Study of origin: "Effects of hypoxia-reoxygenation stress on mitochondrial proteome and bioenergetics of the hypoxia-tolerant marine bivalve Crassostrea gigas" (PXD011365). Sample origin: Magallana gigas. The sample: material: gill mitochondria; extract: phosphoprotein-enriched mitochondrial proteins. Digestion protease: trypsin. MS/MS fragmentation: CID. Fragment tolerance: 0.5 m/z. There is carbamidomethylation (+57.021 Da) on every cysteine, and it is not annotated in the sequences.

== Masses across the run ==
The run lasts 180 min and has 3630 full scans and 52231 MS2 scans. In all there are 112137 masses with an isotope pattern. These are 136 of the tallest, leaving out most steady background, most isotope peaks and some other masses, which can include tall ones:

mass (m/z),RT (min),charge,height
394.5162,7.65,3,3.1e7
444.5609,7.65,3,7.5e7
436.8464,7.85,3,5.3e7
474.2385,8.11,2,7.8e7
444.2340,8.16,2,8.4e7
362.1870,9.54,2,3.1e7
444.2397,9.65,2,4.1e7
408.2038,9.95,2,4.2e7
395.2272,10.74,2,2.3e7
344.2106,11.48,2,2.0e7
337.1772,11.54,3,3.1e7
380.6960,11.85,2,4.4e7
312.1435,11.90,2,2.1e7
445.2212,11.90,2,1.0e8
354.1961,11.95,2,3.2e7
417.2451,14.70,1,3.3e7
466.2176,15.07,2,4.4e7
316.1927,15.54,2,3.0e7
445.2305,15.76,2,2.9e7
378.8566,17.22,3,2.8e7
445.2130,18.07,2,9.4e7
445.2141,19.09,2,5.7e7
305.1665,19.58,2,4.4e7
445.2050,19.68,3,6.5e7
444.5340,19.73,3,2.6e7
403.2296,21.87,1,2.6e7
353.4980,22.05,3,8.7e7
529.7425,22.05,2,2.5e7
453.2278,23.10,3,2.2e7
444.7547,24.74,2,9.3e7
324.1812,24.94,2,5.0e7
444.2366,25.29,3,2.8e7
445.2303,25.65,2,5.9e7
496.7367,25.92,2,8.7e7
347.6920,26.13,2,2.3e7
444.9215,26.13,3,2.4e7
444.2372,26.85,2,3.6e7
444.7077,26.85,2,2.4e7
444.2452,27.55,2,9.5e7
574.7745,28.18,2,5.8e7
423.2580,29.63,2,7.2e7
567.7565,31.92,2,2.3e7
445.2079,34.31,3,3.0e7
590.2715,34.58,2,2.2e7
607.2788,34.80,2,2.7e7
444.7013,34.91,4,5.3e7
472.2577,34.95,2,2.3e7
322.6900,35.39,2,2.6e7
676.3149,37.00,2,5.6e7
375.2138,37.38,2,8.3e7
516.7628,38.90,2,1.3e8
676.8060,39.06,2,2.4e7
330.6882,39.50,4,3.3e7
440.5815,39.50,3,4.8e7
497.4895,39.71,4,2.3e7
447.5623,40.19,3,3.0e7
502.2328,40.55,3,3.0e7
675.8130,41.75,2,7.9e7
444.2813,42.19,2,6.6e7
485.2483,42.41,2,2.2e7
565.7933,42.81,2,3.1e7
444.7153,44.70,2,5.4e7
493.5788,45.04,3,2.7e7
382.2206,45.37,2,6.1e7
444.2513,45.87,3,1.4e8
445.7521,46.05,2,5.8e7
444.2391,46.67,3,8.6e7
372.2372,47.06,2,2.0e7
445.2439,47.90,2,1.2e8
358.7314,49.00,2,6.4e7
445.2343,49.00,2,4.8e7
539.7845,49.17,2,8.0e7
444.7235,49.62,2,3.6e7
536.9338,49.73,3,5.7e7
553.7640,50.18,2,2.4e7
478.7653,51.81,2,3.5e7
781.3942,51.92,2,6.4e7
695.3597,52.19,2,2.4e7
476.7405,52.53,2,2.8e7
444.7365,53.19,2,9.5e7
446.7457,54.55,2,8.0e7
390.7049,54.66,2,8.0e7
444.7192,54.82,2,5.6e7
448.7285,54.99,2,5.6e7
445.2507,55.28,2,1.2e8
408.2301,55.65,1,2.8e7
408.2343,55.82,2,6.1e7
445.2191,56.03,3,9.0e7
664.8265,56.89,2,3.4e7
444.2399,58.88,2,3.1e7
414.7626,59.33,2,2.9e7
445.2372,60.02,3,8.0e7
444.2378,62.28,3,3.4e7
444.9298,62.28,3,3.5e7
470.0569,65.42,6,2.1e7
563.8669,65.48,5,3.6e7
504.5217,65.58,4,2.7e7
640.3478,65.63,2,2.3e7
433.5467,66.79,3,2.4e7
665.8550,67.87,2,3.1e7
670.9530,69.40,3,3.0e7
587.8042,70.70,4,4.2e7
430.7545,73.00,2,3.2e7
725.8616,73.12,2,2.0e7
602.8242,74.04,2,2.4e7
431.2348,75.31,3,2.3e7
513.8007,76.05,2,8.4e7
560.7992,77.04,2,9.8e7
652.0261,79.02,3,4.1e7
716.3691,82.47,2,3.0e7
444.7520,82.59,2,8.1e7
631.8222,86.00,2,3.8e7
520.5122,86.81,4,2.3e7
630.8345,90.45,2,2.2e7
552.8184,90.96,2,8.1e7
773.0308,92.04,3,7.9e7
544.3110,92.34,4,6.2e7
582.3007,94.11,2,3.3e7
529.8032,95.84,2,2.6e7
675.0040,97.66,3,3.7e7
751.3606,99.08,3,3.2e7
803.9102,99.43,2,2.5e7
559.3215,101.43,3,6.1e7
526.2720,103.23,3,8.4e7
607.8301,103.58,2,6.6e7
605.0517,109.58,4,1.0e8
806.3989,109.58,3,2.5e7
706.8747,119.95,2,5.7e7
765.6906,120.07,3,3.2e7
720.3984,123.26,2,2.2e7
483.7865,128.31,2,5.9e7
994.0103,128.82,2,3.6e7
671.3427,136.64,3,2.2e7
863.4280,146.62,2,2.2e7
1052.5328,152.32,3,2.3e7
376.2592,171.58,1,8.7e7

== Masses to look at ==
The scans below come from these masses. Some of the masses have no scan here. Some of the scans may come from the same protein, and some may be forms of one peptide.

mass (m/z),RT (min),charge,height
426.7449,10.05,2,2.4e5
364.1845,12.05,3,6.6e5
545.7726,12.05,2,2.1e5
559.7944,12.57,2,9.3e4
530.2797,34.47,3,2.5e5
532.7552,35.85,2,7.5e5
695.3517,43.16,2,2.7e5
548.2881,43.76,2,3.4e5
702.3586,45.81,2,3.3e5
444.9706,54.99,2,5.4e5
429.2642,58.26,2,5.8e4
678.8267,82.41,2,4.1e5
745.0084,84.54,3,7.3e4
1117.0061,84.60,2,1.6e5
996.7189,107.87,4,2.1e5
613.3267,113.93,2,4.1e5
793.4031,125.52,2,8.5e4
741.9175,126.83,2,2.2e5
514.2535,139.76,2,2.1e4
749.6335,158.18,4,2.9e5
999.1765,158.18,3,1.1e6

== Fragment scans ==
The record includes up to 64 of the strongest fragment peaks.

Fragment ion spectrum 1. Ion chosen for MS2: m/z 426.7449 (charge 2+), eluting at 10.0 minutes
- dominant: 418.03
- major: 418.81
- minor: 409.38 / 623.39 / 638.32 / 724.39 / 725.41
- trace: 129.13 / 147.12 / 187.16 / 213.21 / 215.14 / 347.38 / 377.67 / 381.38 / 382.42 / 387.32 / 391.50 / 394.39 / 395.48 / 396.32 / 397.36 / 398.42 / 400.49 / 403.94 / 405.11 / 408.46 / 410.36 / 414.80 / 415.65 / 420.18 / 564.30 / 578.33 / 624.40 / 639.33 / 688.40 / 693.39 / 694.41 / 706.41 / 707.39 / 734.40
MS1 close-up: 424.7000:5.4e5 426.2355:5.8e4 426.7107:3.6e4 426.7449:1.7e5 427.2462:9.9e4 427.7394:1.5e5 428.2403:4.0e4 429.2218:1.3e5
Possible identities:
1. KTFESIK: very weak, 25%
2. KTFESLK: very weak, 25%
3. KTFTVEK: very weak, 25%
Source protein: DNA polymerase I, thermostable (CGI_10001755, K1Q3B5, Magallana gigas), if the peptide is right
Identified fragments, taking the likeliest candidate: 347.38 is y3, 623.39 is y5, 724.39 is y6, 129.13 is y1-H2O, 418.03 is precursor-H2O++, 624.40 is y5 iso1, 725.41 is y6 iso1

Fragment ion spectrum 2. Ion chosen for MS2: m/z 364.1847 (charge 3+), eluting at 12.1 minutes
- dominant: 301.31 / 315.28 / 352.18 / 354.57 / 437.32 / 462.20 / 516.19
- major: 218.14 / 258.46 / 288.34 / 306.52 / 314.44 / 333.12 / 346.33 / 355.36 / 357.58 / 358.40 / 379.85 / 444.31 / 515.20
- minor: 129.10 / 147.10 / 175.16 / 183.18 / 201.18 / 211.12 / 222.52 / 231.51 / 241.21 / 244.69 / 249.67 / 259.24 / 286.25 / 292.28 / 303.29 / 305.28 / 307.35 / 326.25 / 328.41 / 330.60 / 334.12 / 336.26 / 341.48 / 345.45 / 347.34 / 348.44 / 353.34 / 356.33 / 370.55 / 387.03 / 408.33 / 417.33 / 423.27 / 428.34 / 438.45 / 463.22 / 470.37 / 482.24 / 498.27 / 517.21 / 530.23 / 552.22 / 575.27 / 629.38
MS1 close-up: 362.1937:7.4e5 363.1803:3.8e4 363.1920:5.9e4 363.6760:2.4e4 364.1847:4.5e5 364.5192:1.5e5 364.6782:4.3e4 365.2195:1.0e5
Possible identities:
1. TREELEDAK: very strong, 99%
Source protein: Small ribosomal subunit protein mS31 (A0A8W8JDX6, Magallana gigas)
Identified fragments: 147.10 is y1, 218.14 is y2, 333.12 is y3, 462.20 is y4, 231.51 is y4++, 575.27 is y5, 288.34 is y5++, 417.33 is y7++, 516.19 is b4, 258.46 is b4++, 629.38 is b5, 315.28 is b5++, 379.85 is b6++, 437.32 is b7++, 129.10 is y1-H2O, 408.33 is y7-H2O++, 241.21 is b2-NH3, 428.34 is b7-H2O++, 463.22 is y4 iso1, 517.21 is b4 iso1

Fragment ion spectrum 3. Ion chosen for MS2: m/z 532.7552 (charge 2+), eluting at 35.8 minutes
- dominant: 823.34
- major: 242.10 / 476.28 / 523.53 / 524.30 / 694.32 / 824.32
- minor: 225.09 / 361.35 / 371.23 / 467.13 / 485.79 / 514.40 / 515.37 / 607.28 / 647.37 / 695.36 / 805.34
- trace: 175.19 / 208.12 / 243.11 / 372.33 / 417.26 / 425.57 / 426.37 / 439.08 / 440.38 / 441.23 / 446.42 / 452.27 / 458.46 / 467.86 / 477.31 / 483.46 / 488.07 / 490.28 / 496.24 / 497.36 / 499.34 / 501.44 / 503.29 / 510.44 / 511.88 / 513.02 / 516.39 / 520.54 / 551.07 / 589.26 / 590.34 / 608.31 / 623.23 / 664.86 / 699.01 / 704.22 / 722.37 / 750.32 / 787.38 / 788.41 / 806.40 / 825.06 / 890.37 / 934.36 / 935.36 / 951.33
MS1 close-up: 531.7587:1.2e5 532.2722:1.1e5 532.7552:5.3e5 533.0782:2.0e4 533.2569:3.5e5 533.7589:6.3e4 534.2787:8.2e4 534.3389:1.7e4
Possible identities:
1. IQESMDSVR: very strong, 99%
Source protein: Small ribosomal subunit protein mS31 (A0A8W8JDX6, Magallana gigas)
Identified fragments: 175.19 is y1, 361.35 is y3, 476.28 is y4, 607.28 is y5, 694.32 is y6, 823.34 is y7, 242.10 is b2, 371.23 is b3, 704.22 is b6, 805.34 is y7-H2O, 934.36 is y8-NH3, 225.09 is b2-NH3, 523.53 is precursor-H2O++, 372.33 is b3 iso1, 477.31 is y4 iso1, 608.31 is y5 iso1, 695.36 is y6 iso1, 824.32 is y7 iso1

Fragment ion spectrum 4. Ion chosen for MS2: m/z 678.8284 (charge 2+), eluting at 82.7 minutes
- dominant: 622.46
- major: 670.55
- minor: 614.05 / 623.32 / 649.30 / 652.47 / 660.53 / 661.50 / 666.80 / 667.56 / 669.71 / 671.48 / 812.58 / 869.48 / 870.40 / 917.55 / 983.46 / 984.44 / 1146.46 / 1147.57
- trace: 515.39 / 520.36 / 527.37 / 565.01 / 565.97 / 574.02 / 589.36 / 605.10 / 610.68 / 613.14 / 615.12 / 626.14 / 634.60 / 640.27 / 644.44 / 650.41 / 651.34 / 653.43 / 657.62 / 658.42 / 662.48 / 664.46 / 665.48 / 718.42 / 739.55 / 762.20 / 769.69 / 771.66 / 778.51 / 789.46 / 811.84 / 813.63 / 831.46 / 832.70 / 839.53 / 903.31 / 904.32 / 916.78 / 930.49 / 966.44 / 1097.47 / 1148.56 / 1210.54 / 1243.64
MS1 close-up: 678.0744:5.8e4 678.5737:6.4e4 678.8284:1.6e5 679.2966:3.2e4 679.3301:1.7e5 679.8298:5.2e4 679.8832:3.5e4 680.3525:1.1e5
Possible identities:
1. IPYNGYEEMIK: very strong, 99%
Source protein: Small ribosomal subunit protein mS31 (A0A8W8JDX6, Magallana gigas)
Identified fragments: 520.36 is y4, 649.30 is y5, 812.58 is y6, 869.48 is y7, 983.46 is y8, 1146.46 is y9, 1243.64 is y10, 622.46 is y10++, 1097.47 is b9, 1210.54 is b10, 669.71 is precursor-H2O++, 650.41 is y5 iso1, 813.63 is y6 iso1, 984.44 is y8 iso1, 1147.57 is y9 iso1

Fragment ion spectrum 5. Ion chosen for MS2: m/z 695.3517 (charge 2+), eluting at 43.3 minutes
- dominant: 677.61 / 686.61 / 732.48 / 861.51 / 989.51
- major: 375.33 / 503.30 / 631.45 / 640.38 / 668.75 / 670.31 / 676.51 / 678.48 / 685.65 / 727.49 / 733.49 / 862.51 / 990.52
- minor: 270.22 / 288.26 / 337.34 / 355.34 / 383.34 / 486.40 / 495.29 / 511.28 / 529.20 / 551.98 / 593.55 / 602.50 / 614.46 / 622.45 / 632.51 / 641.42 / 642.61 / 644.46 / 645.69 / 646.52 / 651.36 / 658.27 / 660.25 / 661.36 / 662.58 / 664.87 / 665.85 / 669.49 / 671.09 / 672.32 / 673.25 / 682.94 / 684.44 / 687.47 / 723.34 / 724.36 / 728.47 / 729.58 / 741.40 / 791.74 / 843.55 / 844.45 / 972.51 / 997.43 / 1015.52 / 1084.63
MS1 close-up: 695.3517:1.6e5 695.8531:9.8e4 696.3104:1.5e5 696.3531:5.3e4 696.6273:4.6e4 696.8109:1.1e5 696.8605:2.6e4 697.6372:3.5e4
Possible identities:
1. EGTIQETQQSLR: very strong, 99%
Source protein: Small ribosomal subunit protein mS31 (A0A8W8JDX6, Magallana gigas)
Identified fragments: 375.33 is y3, 503.30 is y4, 631.45 is y5, 732.48 is y6, 861.51 is y7, 989.51 is y8, 495.29 is y8++, 551.98 is y9++, 602.50 is y10++, 529.20 is b5, 658.27 is b6, 1015.52 is b9, 843.55 is y7-H2O, 972.51 is y8-NH3, 383.34 is b4-H2O, 511.28 is b5-H2O, 640.38 is b6-H2O, 741.40 is b7-H2O, 997.43 is b9-H2O, 270.22 is b3-H2O or y2-H2O, 288.26 is y2 or b3, 486.40 is y4-NH3 or y8-H2O++, 686.61 is precursor-H2O++, 632.51 is y5 iso1, 733.49 is y6 iso1, 862.51 is y7 iso1, 990.52 is y8 iso1

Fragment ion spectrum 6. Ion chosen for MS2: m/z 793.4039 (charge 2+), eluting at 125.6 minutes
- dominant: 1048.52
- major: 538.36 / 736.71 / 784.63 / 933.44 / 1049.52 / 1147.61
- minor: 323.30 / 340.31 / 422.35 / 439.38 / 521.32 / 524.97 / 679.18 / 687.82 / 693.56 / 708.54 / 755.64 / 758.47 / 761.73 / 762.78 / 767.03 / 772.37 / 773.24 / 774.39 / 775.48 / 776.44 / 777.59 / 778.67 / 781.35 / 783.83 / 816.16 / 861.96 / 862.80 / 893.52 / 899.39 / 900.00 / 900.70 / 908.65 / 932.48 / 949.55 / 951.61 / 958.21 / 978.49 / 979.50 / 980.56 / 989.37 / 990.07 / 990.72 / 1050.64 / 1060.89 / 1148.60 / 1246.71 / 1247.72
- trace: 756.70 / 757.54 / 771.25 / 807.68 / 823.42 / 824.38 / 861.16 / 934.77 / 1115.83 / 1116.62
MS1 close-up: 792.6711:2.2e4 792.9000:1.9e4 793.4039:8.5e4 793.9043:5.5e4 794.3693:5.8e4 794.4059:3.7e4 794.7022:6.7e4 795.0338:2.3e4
Possible identities:
1. NPQVVPGWGDLFEK: very strong, 99%
Source protein: Solute carrier family 13 member 3 (A0A8W8KA96, Magallana gigas)
Identified fragments: 708.54 is y6, 951.61 is y8, 1048.52 is y9, 524.97 is y9++, 1147.61 is y10, 1246.71 is y11, 736.71 is y13++, 340.31 is b3, 439.38 is b4, 538.36 is b5, 933.44 is y8-H2O, 323.30 is b3-NH3, 422.35 is b4-NH3, 521.32 is b5-NH3, 784.63 is precursor-H2O++, 1049.52 is y9 iso1, 1148.60 is y10 iso1, 1247.72 is y11 iso1

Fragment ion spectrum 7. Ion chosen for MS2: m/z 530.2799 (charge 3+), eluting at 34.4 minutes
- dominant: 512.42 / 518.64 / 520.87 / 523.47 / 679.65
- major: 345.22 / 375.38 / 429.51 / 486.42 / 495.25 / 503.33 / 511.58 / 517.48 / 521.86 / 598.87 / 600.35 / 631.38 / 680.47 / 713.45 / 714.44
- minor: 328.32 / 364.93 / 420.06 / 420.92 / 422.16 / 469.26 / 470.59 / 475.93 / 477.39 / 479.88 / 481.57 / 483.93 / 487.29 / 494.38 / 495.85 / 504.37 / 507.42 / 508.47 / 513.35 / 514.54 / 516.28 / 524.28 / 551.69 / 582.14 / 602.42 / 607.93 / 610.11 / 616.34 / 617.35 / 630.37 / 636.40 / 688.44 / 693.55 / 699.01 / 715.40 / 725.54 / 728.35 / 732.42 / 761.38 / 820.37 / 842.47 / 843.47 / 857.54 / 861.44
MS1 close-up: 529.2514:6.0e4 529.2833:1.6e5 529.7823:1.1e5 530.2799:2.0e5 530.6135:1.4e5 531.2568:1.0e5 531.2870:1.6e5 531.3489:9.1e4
Relative to scan 5, this peptide measures about 199.13 Da heavier. Recurring here: that scan's y3, y4, y5, y6, y7, y8++ and y10++. Moved by the same mass: that scan's b5 to 728.35 (b7 here), b6 to 857.54 (b8 here).
Possible identities:
1. GKE[Methyl]GTIQETQQSLR: moderate, 65%
2. GK[Methyl]EGTIQETQQSLR: very weak, 20%
Localization is not certain.
Source protein: Small ribosomal subunit protein mS31 (A0A8W8JDX6, Magallana gigas)
Identified fragments, taking the likeliest candidate: 375.38 is y3, 503.33 is y4, 631.38 is y5, 732.42 is y6, 861.44 is y7, 495.25 is y8++, 602.42 is y10++, 600.35 is b6, 728.35 is b7, 364.93 is b7++, 857.54 is b8, 429.51 is b8++, 479.88 is b9++, 607.93 is b11++, 469.26 is b5-H2O, 504.37 is y4 iso1

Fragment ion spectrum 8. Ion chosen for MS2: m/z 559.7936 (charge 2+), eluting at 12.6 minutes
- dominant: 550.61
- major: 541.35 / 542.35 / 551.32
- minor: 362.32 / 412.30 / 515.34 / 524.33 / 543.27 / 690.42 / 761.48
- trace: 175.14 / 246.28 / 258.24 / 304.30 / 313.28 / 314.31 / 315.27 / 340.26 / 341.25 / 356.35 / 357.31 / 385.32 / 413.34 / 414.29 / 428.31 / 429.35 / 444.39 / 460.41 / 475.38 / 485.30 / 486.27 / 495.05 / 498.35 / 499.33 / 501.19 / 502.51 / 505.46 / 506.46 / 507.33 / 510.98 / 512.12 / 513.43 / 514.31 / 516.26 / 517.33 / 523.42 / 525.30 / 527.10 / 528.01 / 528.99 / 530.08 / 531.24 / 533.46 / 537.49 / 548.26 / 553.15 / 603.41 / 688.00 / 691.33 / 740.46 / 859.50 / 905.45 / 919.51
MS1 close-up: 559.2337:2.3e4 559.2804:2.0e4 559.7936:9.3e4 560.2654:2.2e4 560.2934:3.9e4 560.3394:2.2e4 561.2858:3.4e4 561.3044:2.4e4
Possible identities:
1. QASAASQISQK: very strong, 99%
Source protein: WD repeat-containing protein 37 (A0A8W8NCQ2, Magallana gigas)
Identified fragments: 362.32 is y3, 475.38 is y4, 603.41 is y5, 690.42 is y6, 761.48 is y7, 919.51 is y9, 429.35 is b5, 258.24 is y2-NH3, 340.26 is b4-H2O, 341.25 is b4-NH3, 412.30 is b5-NH3, 498.35 is b6-H2O, 499.33 is b6-NH3, 740.46 is b8-NH3, 550.61 is precursor-H2O++, 691.33 is y6 iso1

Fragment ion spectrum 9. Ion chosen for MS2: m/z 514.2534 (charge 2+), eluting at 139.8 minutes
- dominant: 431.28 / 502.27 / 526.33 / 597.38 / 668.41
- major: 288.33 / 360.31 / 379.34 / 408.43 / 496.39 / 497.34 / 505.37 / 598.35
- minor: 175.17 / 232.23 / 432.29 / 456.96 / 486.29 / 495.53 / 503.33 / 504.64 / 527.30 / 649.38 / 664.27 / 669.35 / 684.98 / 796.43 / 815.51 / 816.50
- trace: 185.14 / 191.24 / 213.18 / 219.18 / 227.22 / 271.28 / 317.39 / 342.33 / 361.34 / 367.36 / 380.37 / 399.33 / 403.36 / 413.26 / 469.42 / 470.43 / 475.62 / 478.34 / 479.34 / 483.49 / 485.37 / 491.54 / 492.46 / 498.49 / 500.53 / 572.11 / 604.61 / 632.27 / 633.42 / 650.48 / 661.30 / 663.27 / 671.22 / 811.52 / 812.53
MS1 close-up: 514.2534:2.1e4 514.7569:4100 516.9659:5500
Possible identities:
1. DPFAAFFGR: very strong, 99%
Source protein: DnaJ-like protein subfamily B member 3 (CGI_10006280, K1PFB7, Magallana gigas)
Identified fragments: 175.17 is y1, 232.23 is y2, 379.34 is y3, 526.33 is y4, 597.38 is y5, 668.41 is y6, 815.51 is y7, 408.43 is y7++, 456.96 is y8++, 213.18 is b2, 360.31 is b3, 431.28 is b4, 502.27 is b5, 649.38 is b6, 796.43 is b7, 413.26 is b4-H2O, 185.14 is a2, 505.37 is precursor-H2O++, 380.37 is y3 iso1, 432.29 is b4 iso1, 503.33 is b5 iso1, 527.30 is y4 iso1, 598.35 is y5 iso1, 650.48 is b6 iso1, 669.35 is y6 iso1, 816.50 is y7 iso1

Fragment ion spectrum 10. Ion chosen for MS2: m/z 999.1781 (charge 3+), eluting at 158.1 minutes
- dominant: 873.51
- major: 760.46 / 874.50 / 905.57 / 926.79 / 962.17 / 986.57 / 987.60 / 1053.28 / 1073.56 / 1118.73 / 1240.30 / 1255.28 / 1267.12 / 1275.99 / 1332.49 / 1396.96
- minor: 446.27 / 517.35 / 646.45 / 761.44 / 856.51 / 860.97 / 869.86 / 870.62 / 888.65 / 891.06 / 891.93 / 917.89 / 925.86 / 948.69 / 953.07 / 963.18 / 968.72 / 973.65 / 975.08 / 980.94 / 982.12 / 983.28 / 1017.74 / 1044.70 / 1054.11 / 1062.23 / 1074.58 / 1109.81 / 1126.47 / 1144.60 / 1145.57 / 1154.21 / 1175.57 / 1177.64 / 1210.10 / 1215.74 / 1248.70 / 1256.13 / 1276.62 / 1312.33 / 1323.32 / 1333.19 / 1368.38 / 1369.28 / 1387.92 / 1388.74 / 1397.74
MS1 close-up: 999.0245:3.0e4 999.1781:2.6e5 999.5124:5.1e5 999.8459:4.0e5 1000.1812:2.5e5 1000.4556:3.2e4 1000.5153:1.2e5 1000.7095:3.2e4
Possible identities:
1. IFLISDGSVAEDKFEEAASIINEALEGK: very strong, 99%
Source protein: Small ribosomal subunit protein mS31 (A0A8W8JDX6, Magallana gigas)
Identified fragments: 446.27 is y4, 517.35 is y5, 646.45 is y6, 760.46 is y7, 873.51 is y8, 986.57 is y9, 1073.56 is y10, 1144.60 is y11, 1215.74 is y12, 1154.21 is y22++, 1255.28 is y24++, 1368.38 is y26++, 891.06 is b16++, 926.79 is b17++, 962.17 is b18++, 1062.23 is b20++, 1118.73 is b21++, 1175.57 is b22++, 1240.30 is b23++, 1275.99 is b24++, 1332.49 is b25++, 1396.96 is b26++, 856.51 is y8-NH3, 953.07 is b18-H2O++, 1053.28 is b20-H2O++, 1109.81 is b21-H2O++, 1323.32 is b25-H2O++, 1387.92 is b26-H2O++, 1267.12 is b24-NH3++ or b24-H2O++, 761.44 is y7 iso1, 874.50 is y8 iso1, 987.60 is y9 iso1, 1074.58 is y10 iso1, 1145.57 is y11 iso1

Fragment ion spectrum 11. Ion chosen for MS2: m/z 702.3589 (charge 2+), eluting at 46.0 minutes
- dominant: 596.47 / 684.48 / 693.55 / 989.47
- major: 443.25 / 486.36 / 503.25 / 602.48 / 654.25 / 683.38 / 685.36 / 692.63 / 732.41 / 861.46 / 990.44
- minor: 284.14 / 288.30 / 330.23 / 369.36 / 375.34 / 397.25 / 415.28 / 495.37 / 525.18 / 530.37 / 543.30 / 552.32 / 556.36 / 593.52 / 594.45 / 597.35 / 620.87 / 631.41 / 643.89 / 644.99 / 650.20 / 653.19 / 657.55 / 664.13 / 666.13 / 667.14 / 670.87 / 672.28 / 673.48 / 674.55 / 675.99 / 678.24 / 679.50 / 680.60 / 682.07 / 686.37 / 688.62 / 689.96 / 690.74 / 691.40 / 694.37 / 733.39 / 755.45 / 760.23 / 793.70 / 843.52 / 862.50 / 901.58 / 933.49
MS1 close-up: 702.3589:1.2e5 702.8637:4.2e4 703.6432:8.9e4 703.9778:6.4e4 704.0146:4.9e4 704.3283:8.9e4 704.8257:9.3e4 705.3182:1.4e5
Compared with scan 5, this peptide measures about 14.01 Da heavier. Recurring here: that scan's y3, y4, y5, y6, y7, y8, y8++ and y10++. Shifted by that mass: scan 5's b5 to 543.30, b6 to 672.28.
Possible identities:
1. E[Methyl]GTIQETQQSLR: strong, 85%
Source protein: Small ribosomal subunit protein mS31 (A0A8W8JDX6, Magallana gigas)
Identified fragments: 288.30 is y2, 375.34 is y3, 503.25 is y4, 631.41 is y5, 732.41 is y6, 861.46 is y7, 989.47 is y8, 495.37 is y8++, 602.48 is y10++, 415.28 is b4, 543.30 is b5, 672.28 is b6, 284.14 is b3-H2O, 397.25 is b4-H2O, 525.18 is b5-H2O, 755.45 is b7-H2O, 693.55 is precursor-H2O++, 733.39 is y6 iso1, 862.50 is y7 iso1, 990.44 is y8 iso1

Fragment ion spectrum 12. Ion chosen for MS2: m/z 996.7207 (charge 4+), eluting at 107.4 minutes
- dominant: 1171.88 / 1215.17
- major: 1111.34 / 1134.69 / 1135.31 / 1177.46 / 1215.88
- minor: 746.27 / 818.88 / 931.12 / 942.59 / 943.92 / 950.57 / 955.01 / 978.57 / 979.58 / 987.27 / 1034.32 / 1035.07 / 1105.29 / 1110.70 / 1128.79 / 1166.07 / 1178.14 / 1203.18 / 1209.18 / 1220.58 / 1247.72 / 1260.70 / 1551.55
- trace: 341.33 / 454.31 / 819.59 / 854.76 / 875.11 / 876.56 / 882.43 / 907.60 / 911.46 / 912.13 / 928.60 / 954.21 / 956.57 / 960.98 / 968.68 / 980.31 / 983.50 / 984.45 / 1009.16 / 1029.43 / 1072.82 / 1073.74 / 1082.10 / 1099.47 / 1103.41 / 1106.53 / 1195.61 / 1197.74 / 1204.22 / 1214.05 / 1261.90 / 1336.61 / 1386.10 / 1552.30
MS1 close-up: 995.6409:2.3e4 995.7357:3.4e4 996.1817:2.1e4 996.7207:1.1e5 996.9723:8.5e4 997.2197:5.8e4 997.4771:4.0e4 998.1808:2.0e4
Possible identities: unknown

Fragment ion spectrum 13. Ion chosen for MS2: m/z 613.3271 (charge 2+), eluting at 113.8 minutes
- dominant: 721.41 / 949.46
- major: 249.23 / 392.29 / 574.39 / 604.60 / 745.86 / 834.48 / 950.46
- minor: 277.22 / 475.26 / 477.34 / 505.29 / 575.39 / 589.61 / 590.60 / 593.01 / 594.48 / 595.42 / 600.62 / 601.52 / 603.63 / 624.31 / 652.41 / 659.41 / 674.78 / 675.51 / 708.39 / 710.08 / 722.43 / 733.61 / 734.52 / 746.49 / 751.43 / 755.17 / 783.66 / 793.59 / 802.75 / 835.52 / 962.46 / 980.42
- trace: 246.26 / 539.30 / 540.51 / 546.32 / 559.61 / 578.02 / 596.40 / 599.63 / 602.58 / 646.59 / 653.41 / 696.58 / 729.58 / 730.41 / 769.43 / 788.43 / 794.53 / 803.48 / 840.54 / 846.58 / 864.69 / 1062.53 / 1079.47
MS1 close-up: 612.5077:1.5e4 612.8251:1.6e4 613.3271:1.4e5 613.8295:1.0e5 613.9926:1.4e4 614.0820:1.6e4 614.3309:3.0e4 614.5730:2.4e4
Possible identities:
1. YLDLFVNDVK: very strong, 99%
Source protein: a variant or close relative of Small ribosomal subunit protein mS31 (A0A8W8JDX6, Magallana gigas)
Identified fragments: 246.26 is y2, 475.26 is y4, 574.39 is y5, 721.41 is y6, 834.48 is y7, 949.46 is y8, 277.22 is b2, 392.29 is b3, 505.29 is b4, 652.41 is b5, 751.43 is b6, 980.42 is b8, 1079.47 is b9, 962.46 is b8-H2O, 249.23 is a2, 477.34 is a4, 604.60 is precursor-H2O++, 575.39 is y5 iso1, 653.41 is b5 iso1, 722.43 is y6 iso1, 835.52 is y7 iso1, 950.46 is y8 iso1

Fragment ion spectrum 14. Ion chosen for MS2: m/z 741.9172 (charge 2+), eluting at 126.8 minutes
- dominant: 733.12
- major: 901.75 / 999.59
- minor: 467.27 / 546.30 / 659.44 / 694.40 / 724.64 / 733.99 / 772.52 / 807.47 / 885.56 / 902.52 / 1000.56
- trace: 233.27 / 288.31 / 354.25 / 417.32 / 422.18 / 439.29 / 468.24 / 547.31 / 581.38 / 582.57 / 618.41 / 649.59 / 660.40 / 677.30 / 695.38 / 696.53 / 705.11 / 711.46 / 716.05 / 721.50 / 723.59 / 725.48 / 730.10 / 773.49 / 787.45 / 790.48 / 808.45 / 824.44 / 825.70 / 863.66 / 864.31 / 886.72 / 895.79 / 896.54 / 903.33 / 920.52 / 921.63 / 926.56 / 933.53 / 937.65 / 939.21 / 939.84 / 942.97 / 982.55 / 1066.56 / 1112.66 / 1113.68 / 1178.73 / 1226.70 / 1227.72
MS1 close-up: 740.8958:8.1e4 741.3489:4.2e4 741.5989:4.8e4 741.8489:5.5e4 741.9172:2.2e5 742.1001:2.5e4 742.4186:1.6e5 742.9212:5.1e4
Possible identities:
1. QGANINLLLEELR: very strong, 99%
Source protein: a variant or close relative of Small ribosomal subunit protein mS31 (A0A8W8JDX6, Magallana gigas)
Identified fragments: 288.31 is y2, 417.32 is y3, 546.30 is y4, 659.44 is y5, 772.52 is y6, 885.56 is y7, 999.59 is y8, 1112.66 is y9, 1226.70 is y10, 711.46 is b7, 824.44 is b8, 1066.56 is b10, 354.25 is b4-NH3, 467.27 is b5-NH3, 581.38 is b6-NH3, 694.40 is b7-NH3, 807.47 is b8-NH3, 920.52 is b9-NH3, 733.12 is precursor-H2O++, 468.24 is b5-NH3 iso1, 547.31 is y4 iso1, 660.40 is y5 iso1, 695.38 is b7-NH3 iso1, 773.49 is y6 iso1, 808.45 is b8-NH3 iso1, 886.72 is y7 iso1, 921.63 is b9-NH3 iso1, 1000.56 is y8 iso1, 1113.68 is y9 iso1, 1227.72 is y10 iso1

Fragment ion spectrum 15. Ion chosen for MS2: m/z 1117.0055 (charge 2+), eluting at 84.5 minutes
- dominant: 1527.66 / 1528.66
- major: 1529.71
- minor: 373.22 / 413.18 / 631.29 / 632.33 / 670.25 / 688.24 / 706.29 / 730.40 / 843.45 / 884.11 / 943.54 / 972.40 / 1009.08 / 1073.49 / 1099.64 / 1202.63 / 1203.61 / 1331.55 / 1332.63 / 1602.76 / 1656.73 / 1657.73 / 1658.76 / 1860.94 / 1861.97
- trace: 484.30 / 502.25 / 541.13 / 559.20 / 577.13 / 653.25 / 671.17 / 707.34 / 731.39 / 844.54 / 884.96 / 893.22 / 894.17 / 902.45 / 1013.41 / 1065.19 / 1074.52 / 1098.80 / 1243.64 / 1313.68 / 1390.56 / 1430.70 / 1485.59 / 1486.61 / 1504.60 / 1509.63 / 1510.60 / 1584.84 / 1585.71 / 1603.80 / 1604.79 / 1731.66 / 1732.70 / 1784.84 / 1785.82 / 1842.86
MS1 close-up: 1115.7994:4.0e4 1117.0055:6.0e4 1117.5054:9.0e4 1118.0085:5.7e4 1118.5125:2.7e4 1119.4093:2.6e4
Possible identities:
1. ESMTQEPVEETELVEEPEK: very strong, 99%
Source protein: Solute carrier family 13 member 3 (A0A8W8KA96, Magallana gigas)
Identified fragments: 373.22 is y3, 502.25 is y4, 631.29 is y5, 730.40 is y6, 843.45 is y7, 972.40 is y8, 1073.49 is y9, 1202.63 is y10, 1331.55 is y11, 1430.70 is y12, 1527.66 is y13, 1656.73 is y14, 1784.84 is y15, 943.54 is y16++, 1009.08 is y17++, 577.13 is b5, 706.29 is b6, 902.45 is b8, 1390.56 is b12, 1602.76 is b14, 1731.66 is b15, 1860.94 is b16, 484.30 is y4-H2O, 1313.68 is y11-H2O, 1509.63 is y13-H2O, 559.20 is b5-H2O, 688.24 is b6-H2O, 1013.41 is b9-H2O, 1243.64 is b11-H2O, 1485.59 is b13-H2O, 1486.61 is b13-NH3, 1584.84 is b14-H2O, 1842.86 is b16-H2O, 632.33 is y5 iso1, 707.34 is b6 iso1, 731.39 is y6 iso1, 844.54 is y7 iso1, 1074.52 is y9 iso1, 1203.61 is y10 iso1, 1332.63 is y11 iso1, 1528.66 is y13 iso1, 1603.80 is b14 iso1, 1657.73 is y14 iso1, 1732.70 is b15 iso1, 1785.82 is y15 iso1, 1861.97 is b16 iso1

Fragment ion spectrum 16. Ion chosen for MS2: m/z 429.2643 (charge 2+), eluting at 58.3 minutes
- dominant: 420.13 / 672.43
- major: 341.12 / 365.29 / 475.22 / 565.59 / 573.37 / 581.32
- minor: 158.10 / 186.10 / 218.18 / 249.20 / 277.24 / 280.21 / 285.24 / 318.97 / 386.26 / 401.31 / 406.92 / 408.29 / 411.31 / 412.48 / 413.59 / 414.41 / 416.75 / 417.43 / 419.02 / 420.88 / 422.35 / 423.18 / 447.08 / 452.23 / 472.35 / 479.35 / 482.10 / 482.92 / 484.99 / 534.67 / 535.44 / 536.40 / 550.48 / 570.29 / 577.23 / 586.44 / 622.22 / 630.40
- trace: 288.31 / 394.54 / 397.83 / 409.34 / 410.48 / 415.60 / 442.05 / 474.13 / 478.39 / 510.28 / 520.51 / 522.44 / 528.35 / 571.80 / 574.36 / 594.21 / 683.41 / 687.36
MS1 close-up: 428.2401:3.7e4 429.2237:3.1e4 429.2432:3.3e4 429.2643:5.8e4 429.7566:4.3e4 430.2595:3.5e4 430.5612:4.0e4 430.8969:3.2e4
Possible identities:
1. VANTLALR: weak, 50%
Source protein: Dynein beta chain, ciliary (CGI_10024919, K1S1H2, Magallana gigas), if the peptide is right
Identified fragments: 288.31 is y2, 472.35 is y4, 573.37 is y5, 687.36 is y6, 285.24 is b3, 386.26 is b4, 570.29 is b6, 683.41 is b7, 158.10 is y1-NH3, 341.12 is y3-H2O, 420.13 is precursor-H2O++, 574.36 is y5 iso1

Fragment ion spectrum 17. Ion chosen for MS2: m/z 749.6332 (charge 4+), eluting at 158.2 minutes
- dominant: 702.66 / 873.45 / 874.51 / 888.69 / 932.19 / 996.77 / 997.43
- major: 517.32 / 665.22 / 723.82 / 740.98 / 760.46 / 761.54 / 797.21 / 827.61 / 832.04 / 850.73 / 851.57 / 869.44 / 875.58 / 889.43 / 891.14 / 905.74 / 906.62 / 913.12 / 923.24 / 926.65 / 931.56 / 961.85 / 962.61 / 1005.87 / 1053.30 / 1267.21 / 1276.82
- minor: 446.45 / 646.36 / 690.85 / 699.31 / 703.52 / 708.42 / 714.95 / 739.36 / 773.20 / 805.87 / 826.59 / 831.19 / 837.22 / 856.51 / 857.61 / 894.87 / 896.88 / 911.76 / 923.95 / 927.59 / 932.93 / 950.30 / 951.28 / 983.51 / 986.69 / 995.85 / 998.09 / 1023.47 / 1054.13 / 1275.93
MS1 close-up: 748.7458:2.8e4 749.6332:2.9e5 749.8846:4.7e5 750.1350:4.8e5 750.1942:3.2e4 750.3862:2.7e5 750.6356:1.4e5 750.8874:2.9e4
The same neutral mass as scan 10, in a different charge state and at about the same time. Recurring here: that scan's b16++, b17++, b24++, y5, y6, y7, y8 and y9.
Possible identities:
1. IFLISDGSVAEDKFEEAASIINEALEGK: very strong, 99%
Source protein: Small ribosomal subunit protein mS31 (A0A8W8JDX6, Magallana gigas)
Identified fragments: 517.32 is y5, 646.36 is y6, 760.46 is y7, 873.45 is y8, 986.69 is y9, 932.93 is y17++, 997.43 is y18++, 665.22 is y18+++, 837.22 is y24+++, 826.59 is b15++, 891.14 is b16++, 926.65 is b17++, 1005.87 is b19++, 1275.93 is b24++, 856.51 is y8-NH3, 961.85 is b18++ or y27+++, 761.54 is y7 iso1, 874.51 is y8 iso1

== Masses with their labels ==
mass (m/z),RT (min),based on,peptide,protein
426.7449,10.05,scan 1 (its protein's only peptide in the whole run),KTFESIK (only a guess),"DNA polymerase I, thermostable (K1Q3B5), if the peptide is right (rests on one peptide)"
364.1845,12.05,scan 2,TREELEDAK,Small ribosomal subunit protein mS31 (A0A8W8JDX6)
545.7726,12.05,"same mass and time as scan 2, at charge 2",TREELEDAK,Small ribosomal subunit protein mS31 (A0A8W8JDX6)
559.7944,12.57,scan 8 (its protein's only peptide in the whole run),QASAASQISQK,WD repeat-containing protein 37 (A0A8W8NCQ2) (rests on one peptide)
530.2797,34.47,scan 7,GKE[Methyl]GTIQETQQSLR (site uncertain),Small ribosomal subunit protein mS31 (A0A8W8JDX6)
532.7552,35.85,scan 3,IQESMDSVR,Small ribosomal subunit protein mS31 (A0A8W8JDX6)
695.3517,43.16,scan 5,EGTIQETQQSLR,Small ribosomal subunit protein mS31 (A0A8W8JDX6)
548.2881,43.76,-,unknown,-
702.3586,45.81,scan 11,E[Methyl]GTIQETQQSLR,Small ribosomal subunit protein mS31 (A0A8W8JDX6)
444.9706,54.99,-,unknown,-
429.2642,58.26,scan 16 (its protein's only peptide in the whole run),VANTLALR (uncertain),"Dynein beta chain, ciliary (K1S1H2), if the peptide is right (rests on one peptide)"
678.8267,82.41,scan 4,IPYNGYEEMIK,Small ribosomal subunit protein mS31 (A0A8W8JDX6)
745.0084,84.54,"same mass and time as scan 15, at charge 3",ESMTQEPVEETELVEEPEK,Solute carrier family 13 member 3 (A0A8W8KA96)
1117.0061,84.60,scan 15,ESMTQEPVEETELVEEPEK,Solute carrier family 13 member 3 (A0A8W8KA96)
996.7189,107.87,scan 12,unknown,-
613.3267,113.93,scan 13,YLDLFVNDVK,a variant or close relative of Small ribosomal subunit protein mS31 (A0A8W8JDX6)
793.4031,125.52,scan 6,NPQVVPGWGDLFEK,Solute carrier family 13 member 3 (A0A8W8KA96)
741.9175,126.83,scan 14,QGANINLLLEELR,a variant or close relative of Small ribosomal subunit protein mS31 (A0A8W8JDX6)
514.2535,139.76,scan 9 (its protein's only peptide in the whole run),DPFAAFFGR,DnaJ-like protein subfamily B member 3 (K1PFB7) (rests on one peptide)
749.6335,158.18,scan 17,IFLISDGSVAEDKFEEAASIINEALEGK,Small ribosomal subunit protein mS31 (A0A8W8JDX6)
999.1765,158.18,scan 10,IFLISDGSVAEDKFEEAASIINEALEGK,Small ribosomal subunit protein mS31 (A0A8W8JDX6)

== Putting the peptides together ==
- Scans 2, 3, 4, 5, 7, 10, 11, 13, 14 and 17: 8 peptides of Small ribosomal subunit protein mS31 (A0A8W8JDX6, Magallana gigas) or of its close relatives.
- Scans 6 and 15: 2 peptides of Solute carrier family 13 member 3 (A0A8W8KA96, Magallana gigas). These scans cover residues 182-200 and 371-384 of its 636 residues.